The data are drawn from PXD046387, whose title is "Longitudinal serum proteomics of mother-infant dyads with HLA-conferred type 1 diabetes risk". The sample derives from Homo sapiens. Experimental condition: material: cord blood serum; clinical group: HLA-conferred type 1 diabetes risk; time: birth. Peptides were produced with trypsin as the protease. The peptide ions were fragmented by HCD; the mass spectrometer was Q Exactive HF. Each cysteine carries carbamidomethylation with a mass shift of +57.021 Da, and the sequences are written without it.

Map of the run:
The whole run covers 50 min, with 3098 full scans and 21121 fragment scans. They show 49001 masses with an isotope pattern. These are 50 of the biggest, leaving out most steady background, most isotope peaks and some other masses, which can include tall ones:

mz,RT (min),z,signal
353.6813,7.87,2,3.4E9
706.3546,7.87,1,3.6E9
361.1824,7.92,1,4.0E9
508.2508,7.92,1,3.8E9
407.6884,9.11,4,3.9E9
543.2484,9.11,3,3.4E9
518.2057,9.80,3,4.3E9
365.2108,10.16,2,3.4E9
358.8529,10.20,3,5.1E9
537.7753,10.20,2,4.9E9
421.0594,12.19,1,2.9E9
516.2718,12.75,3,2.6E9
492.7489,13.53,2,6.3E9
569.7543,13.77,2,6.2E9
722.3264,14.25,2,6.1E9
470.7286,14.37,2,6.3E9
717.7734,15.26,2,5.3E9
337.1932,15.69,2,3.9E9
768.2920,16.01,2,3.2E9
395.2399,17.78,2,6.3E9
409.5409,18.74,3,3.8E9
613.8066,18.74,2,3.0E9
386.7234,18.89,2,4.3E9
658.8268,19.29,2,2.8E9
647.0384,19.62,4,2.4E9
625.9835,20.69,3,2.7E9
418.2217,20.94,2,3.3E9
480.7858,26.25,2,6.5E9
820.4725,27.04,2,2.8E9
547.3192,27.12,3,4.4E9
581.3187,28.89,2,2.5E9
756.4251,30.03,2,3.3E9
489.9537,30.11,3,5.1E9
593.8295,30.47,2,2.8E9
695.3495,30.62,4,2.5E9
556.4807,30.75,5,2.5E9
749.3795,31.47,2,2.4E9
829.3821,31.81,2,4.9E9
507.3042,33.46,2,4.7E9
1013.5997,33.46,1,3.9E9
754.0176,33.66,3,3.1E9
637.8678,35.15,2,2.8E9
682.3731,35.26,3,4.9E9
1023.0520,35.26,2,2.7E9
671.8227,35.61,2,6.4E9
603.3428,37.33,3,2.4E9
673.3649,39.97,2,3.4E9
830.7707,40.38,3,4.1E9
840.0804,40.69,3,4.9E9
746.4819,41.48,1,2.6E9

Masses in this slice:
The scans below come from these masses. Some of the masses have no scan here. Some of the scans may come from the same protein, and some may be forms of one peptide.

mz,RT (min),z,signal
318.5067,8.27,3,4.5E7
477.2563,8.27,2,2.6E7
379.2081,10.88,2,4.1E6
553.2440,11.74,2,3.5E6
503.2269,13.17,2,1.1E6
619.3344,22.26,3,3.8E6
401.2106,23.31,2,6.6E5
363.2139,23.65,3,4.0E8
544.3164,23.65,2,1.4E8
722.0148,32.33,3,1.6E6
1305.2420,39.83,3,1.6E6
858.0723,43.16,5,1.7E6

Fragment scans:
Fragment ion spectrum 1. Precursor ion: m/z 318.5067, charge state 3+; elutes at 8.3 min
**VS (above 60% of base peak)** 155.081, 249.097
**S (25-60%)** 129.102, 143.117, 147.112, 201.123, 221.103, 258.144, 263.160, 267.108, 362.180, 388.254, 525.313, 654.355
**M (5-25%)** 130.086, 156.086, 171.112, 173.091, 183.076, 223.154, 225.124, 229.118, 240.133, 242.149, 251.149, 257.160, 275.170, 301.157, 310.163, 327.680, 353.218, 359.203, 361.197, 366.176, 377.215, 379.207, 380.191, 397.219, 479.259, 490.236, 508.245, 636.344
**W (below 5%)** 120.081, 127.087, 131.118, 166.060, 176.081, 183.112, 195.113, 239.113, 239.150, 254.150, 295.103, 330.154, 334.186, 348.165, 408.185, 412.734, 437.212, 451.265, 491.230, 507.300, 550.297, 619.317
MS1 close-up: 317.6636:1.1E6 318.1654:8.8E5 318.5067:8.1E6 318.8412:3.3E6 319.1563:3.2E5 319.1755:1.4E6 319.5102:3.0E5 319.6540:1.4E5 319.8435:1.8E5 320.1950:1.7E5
Assignments: 129.102: y1-H2O+, 130.086: y1-NH3+, 147.112: y1+, 173.091: a2+, 183.076: b2-H2O+, 257.160: y2-H2O+, 258.144: y2-NH3+, 263.160: y4++, 275.170: y2+, 327.680: y5++, 348.165: int(VEH-H2O), 362.180: int(EHL-H2O), 366.176: int(VEH), 377.215: y6++, 379.207: int(HLQ), 380.191: int(EHL), 388.254: y3+, 412.734: y7++, 437.212: int(AVEH), 479.259: int(VEHL), 507.300: y4-H2O+, 525.313: y4+, 636.344: y5-H2O+, 654.355: y5+
Peptide: EAVEHLQK
Posterior probability: 0.99
Source protein: Apolipoprotein A-IV (APOA4, P06727)

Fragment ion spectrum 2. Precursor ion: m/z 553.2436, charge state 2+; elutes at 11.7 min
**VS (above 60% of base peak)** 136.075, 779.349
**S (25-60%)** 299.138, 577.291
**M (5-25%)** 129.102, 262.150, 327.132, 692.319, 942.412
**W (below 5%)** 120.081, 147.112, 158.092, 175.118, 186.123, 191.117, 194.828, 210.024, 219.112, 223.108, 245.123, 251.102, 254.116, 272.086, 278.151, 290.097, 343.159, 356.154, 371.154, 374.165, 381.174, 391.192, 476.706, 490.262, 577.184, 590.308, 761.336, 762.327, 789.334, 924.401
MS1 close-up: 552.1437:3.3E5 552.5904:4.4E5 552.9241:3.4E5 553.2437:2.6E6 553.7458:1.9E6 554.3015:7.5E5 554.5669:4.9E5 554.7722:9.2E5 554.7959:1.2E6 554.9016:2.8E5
Assignments: 136.075: imm Y, 223.108: int(YS-CO), 251.102: int(YS), 299.138: a2+, 327.132: b2+, 381.174: y7-H2O++, 577.291: y5+, 692.319: y6+, 761.336: y7-H2O+, 762.327: y7-NH3+, 779.349: y7+, 924.401: y8-H2O+, 942.412: y8+
Peptide: YYSDTNKTN
Posterior probability: 0.85
Alternative assignments: other - 0.15
Source protein: Electron transfer flavoprotein regulatory factor 1 (ETFRF1, Q6IPR1)

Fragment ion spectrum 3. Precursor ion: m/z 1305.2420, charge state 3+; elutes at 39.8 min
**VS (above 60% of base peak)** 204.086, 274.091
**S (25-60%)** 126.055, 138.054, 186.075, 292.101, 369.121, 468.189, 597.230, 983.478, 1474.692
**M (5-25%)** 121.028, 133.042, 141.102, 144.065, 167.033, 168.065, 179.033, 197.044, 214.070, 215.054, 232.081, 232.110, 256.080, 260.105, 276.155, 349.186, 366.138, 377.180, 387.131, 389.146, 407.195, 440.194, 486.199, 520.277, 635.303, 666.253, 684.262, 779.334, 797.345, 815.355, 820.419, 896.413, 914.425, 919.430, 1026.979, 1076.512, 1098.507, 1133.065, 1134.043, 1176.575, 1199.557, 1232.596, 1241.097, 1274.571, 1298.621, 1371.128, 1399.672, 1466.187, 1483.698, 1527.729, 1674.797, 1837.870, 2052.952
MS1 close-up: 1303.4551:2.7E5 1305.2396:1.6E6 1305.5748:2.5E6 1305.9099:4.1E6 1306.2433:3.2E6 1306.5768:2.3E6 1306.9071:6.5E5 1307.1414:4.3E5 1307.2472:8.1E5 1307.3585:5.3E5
Assignments: 133.042: imm C(cam), 138.054: oxonium HexNAc fragment, 144.065: oxonium HexNAc fragment, 168.065: oxonium HexNAc-2H2O, 186.075: oxonium HexNAc-H2O, 204.086: oxonium HexNAc, 232.110: int(CV-CO), 260.105: int(CV), 274.091: oxonium NeuAc-H2O, 276.155: y2+, 292.101: oxonium NeuAc, 349.186: int(YGK), 366.138: oxonium HexHexNAc, 369.121: b3-H2O+, 377.180: int(FQT), 387.131: b3+, 389.146: int(CVE), 407.195: y3+, 468.189: b4-H2O+, 486.199: b4+, 520.277: y4+, 597.230: b5-H2O+, 635.303: y5+, 684.262: b6-H2O+, 797.345: b7-H2O+, 815.355: b7+, 820.419: y7+, 896.413: b8-H2O+, 914.425: b8+, 919.430: y15++, 983.478: y8+, 1026.979: y17++, 1076.512: y18++, 1098.507: y9+, 1133.065: y19++, 1176.575: y20++, 1199.557: y10+, 1241.097: y21++, 1274.571: b11-H2O+, 1298.621: y11+, 1399.672: y12+, 1483.698: Y0++, 1527.729: y13+, 1674.797: y14+, 1837.870: y15+, 2052.952: y17+
Peptide: EPCVESLVSQYFQTVTDYGKDLMEK plus O-linked sugar of composition HexNAc1Hex1NeuAc2 (+947.323 Da), site not determined
Posterior probability: 0.90
Source protein: Apolipoprotein A-II (APOA2, P02652)

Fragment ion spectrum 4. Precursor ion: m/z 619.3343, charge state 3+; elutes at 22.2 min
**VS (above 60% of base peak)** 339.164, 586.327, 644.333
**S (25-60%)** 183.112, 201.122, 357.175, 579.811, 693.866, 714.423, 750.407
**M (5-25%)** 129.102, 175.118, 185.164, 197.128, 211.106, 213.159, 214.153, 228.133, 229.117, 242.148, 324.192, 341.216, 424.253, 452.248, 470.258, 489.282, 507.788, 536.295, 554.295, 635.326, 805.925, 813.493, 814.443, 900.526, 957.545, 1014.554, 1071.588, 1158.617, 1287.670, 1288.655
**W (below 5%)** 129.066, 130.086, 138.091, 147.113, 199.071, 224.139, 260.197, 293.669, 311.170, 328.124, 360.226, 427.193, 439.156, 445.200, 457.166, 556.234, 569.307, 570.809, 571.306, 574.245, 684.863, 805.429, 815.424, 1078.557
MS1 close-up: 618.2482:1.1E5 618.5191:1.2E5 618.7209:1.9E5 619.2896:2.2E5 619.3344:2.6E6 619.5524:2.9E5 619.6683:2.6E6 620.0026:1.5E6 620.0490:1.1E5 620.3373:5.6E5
Assignments: 175.118: y1+, 214.153: a3+, 224.139: b3-H2O+, 228.133: int(AGV), 242.148: b3+, 341.216: b4+, 357.175: int(AGVE), 452.248: b5-H2O+, 470.258: b5+, 536.295: y8++, 570.809: y9-H2O++, 571.306: y9-NH3++, 579.811: y9++, 684.863: y11-H2O++, 693.866: y11++, 805.925: b14++, 1071.588: y8+, 1158.617: y9+
Peptide: LAGVEEVSCLR[Methyl]PREAR
Posterior probability: 0.15
Alternative assignments: LAGVEEVSCLRPR[Methyl]EAR - 0.15; LAGVEEVSCLRPRE[Methyl]AR - 0.10; other - 0.60
Positional isomers that this scan does not fully resolve.
Source protein: SPOC domain-containing protein 1 (SPOCD1, Q6ZMY3), if the peptide is right

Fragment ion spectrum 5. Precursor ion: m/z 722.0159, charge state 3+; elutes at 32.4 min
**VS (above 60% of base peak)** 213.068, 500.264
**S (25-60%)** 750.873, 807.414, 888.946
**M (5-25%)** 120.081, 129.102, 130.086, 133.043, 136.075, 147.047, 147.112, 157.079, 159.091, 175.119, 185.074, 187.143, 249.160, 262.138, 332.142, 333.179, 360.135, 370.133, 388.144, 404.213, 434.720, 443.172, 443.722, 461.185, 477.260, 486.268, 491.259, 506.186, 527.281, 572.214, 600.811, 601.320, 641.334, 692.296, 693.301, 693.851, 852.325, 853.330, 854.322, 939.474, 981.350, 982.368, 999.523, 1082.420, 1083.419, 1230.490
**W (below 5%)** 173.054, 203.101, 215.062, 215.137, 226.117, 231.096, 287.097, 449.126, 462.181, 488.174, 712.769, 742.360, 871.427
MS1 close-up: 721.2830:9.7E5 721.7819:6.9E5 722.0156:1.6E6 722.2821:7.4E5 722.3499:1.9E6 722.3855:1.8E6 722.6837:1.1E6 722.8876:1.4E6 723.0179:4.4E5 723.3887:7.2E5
Assignments: 120.081: imm F, 136.075: imm Y, 159.091: imm W, 173.054: b2+, 175.119: y1+, 287.097: b3+, 370.133: b4-H2O+, 388.144: b4+, 527.281: y9++, 600.811: y10++, 641.334: y6+, 693.851: y11++, 742.360: y12-NH3++, 750.873: y12++, 807.414: y13++, 888.946: y14++, 939.474: y15++
Peptide: DGNTYLNWFQQRPGQSPR
Posterior probability: 0.99
Source protein: Immunoglobulin kappa variable 2-30 (IGKV2-30, P06310) (or a close relative)

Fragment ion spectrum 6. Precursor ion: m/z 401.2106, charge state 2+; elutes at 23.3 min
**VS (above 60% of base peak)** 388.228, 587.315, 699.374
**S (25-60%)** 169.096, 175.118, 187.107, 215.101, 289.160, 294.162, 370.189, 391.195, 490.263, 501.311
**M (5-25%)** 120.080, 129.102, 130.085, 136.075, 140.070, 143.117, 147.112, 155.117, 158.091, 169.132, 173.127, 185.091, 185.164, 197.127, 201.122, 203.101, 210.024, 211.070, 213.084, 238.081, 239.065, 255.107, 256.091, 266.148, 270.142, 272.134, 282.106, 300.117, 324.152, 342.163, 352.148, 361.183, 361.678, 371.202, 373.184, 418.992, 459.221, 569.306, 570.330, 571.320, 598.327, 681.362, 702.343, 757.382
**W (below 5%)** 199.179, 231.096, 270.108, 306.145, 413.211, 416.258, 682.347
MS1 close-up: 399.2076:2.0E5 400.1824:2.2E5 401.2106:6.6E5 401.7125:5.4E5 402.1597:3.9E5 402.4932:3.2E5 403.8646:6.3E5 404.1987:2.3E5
Assignments: 120.080: imm F, 129.102: y1-H2O+, 130.085: y1-NH3+, 147.112: y1+, 187.107: a2+, 215.101: b2+, 294.162: y5++, 373.184: y3-H2O+, 391.195: y3+, 490.263: y4+, 587.315: y5+, 702.343: y6+
Peptide: VDPVN[Ammonia-loss]FK
Posterior probability: 0.75
Alternative assignments: other - 0.25
Source protein: Hemoglobin subunit alpha (HBA1, P69905) (or a close relative), if the peptide is right

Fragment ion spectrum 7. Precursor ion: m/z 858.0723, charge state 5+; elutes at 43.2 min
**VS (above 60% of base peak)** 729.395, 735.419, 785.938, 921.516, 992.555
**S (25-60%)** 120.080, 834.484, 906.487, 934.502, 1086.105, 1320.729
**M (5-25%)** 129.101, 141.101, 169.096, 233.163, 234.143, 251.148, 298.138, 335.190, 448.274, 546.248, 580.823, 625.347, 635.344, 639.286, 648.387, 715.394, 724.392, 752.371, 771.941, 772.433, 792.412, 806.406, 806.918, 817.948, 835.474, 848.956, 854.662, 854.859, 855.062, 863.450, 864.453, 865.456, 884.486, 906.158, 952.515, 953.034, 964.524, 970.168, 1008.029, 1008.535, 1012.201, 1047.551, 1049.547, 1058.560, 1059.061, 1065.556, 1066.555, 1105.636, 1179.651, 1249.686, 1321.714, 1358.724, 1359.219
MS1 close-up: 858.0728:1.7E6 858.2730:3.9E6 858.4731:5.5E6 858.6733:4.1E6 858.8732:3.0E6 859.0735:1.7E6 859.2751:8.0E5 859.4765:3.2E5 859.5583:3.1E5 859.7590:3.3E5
Assignments: 120.080: imm F, 129.101: y1-H2O+, 141.101: int(PA-CO), 169.096: int(PA), 234.143: y2+, 251.148: int(HL), 298.138: int(PAE), 335.190: y3+, 448.274: y4+, 546.248: int(PAEFT), 580.823: b10-H2O++, 625.347: b11++, 635.344: y18+++, 639.286: b5+, 648.387: y6+, 724.392: y21+++, 729.395: b13++, 735.419: y7+, 752.371: b6+, 785.938: b14++, 834.484: y8+, 854.662: precursor-NH3^5, 854.859: precursor-NH3^5 M+1, 855.062: precursor-NH3^5 M+2, 864.453: b24+++, 865.456: b7+, 906.158: y26+++, 906.487: y26+++ M+1, 921.516: y9+, 934.502: b17++, 952.515: y18++, 964.524: b8+, 992.555: y10+, 1008.029: b18++, 1008.535: b18++ M+1, 1012.201: b28+++, 1047.551: b9-H2O+, 1049.547: b19-H2O++, 1058.560: b19++, 1059.061: b19++ M+1, 1065.556: b9+, 1066.555: b9+ M+1, 1086.105: y21++, 1105.636: y11+, 1249.686: b11+, 1320.729: b12+, 1358.724: y26++, 1359.219: y26++ M+1
Peptide: LLS[Formyl]HCLLVTLAAHLPAEFTPAVHASLDKFLASVSTVLTSK
Posterior probability: 0.80
Alternative assignments: other - 0.20
Source protein: Hemoglobin subunit alpha (HBA1, P69905) (or a close relative), if the peptide is right

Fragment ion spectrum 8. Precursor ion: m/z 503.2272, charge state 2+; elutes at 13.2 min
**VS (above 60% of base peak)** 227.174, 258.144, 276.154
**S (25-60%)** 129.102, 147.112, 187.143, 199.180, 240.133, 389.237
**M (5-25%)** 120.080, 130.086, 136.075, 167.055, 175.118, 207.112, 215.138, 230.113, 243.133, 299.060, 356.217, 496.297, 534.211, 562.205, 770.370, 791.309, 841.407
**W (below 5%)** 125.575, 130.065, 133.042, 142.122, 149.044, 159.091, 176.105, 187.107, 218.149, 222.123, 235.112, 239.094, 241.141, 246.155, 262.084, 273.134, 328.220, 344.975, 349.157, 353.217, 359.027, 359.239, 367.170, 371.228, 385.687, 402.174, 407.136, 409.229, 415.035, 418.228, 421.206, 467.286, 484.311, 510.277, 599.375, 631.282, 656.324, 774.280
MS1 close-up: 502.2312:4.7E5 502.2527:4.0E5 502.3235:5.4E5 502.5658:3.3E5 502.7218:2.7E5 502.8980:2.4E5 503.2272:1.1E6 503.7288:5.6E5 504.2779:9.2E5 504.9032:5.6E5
Assignments: 133.042: imm C(cam), 136.075: imm Y, 187.143: a2+, 215.138: b2+, 230.113: y2+, 367.170: y3+, 631.282: y5+, 774.280: y6-NH3+, 791.309: y6+
Peptide: TICTYHPN
Posterior probability: 0.30
Alternative assignments: other - 0.70
Source protein: Plasma kallikrein (KLKB1, P03952), if the peptide is right

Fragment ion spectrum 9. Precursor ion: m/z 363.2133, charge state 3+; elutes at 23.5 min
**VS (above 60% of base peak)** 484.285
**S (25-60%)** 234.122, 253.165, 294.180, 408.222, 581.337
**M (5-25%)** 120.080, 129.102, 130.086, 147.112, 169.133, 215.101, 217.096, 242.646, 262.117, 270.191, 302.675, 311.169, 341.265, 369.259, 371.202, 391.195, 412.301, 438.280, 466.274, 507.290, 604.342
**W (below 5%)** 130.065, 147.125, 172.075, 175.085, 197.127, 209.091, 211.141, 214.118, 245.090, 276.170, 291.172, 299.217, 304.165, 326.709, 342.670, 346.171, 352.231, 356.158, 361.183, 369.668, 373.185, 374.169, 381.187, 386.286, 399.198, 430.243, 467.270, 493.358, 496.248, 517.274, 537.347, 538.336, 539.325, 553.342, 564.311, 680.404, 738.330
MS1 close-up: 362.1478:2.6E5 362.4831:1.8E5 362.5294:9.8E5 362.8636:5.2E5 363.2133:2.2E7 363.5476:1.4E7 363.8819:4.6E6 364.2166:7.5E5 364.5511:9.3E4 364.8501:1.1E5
Assignments: 120.080: imm F, 129.102: y1-H2O+, 130.086: y1-NH3+, 147.112: y1+, 169.133: int(PV-CO), 197.127: int(PV), 214.118: int(VN), 215.101: int(VD), 234.122: int(NF-CO), 242.646: b4++, 253.165: b2-NH3+, 262.117: int(NF), 270.191: b2+, 276.170: y2-H2O+, 291.172: b5++, 294.180: y2+, 302.675: y5++, 311.169: int(PVN), 341.265: a3+, 352.231: b3-NH3+, 361.183: int(VNF), 369.259: b3+, 371.202: int(RVD), 391.195: y3-NH3+, 408.222: y3+, 466.274: b4-H2O+, 484.285: b4+, 507.290: y4+, 553.342: a5+, 564.311: b5-NH3+, 581.337: b5+, 604.342: y5+, 680.404: b6+
Peptide: LRVDPVNFK
Posterior probability: 0.99
Source protein: Hemoglobin subunit alpha (HBA1, P69905) (or a close relative)

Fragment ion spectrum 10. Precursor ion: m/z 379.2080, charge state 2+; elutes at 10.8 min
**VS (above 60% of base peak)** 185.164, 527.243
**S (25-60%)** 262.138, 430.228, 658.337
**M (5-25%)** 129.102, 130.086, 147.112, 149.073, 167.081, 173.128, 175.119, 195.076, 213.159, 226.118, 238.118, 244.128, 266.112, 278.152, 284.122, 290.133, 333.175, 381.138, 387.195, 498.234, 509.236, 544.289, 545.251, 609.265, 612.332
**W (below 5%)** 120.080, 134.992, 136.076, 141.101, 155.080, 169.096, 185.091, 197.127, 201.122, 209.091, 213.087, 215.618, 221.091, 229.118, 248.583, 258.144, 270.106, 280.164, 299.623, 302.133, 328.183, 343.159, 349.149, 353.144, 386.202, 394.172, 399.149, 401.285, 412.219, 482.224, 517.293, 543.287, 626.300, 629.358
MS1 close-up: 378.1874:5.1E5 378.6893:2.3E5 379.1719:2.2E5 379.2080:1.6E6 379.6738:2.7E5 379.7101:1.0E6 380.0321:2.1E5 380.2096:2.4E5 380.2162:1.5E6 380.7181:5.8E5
Assignments: 129.102: y1-H2O+, 130.086: y1-NH3+, 141.101: int(PA-CO), 147.112: y1+, 169.096: int(PA), 185.091: int(S[Formyl]P-CO), 185.164: a2+, 195.076: int(S[Formyl]P-H2O), 201.122: int(LS[Formyl]-CO), 213.087: int(S[Formyl]P), 213.159: b2+, 215.618: y4++, 229.118: int(LS[Formyl]), 244.128: y2-H2O+, 262.138: y2+, 266.112: int(S[Formyl]PA-H2O), 284.122: int(S[Formyl]PA), 328.183: b3+, 333.175: y3+, 399.149: int(S[Formyl]PAD), 412.219: y4-H2O+, 430.228: y4+, 527.243: y5-H2O+, 545.251: y5+, 658.337: y6+
Peptide: VLS[Formyl]PADK
Posterior probability: 0.90
Source protein: Hemoglobin subunit alpha (HBA1, P69905) (or a close relative)

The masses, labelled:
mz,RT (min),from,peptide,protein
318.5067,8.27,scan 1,EAVEHLQK,APOA4
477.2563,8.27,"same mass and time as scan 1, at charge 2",EAVEHLQK,APOA4
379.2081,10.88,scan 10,VLS[Formyl]PADK,HBA1 (or a close relative)
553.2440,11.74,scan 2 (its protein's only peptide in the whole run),YYSDTNKTN,ETFRF1 (rests on one peptide)
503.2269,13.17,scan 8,TICTYHPN (only a guess),"KLKB1, if the peptide is right"
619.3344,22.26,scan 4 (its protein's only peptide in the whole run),LAGVEEVSCLR[Methyl]PREAR (only a guess),"SPOCD1, if the peptide is right (rests on one peptide)"
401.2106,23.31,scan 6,VDPVN[Ammonia-loss]FK (uncertain),"HBA1 (or a close relative), if the peptide is right"
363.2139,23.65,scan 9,LRVDPVNFK,HBA1 (or a close relative)
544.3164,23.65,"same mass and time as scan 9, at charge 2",LRVDPVNFK,HBA1 (or a close relative)
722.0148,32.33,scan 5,DGNTYLNWFQQRPGQSPR,IGKV2-30 (or a close relative)
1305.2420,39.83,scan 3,"EPCVESLVSQYFQTVTDYGKDLMEK, carrying O-linked sugar of composition HexNAc1Hex1NeuAc2 (+947.323 Da) at an undetermined site",APOA2
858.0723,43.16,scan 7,LLS[Formyl]HCLLVTLAAHLPAEFTPAVHASLDKFLASVSTVLTSK (uncertain),"HBA1 (or a close relative), if the peptide is right"

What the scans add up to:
- Scans 9 and 10: 2 peptides of Hemoglobin subunit alpha (HBA1, P69905). These scans cover residues 2-8 and 92-100 of its 142 residues. 1 of the peptides could also come from a close relative. Scans 6 and 7 may belong here too.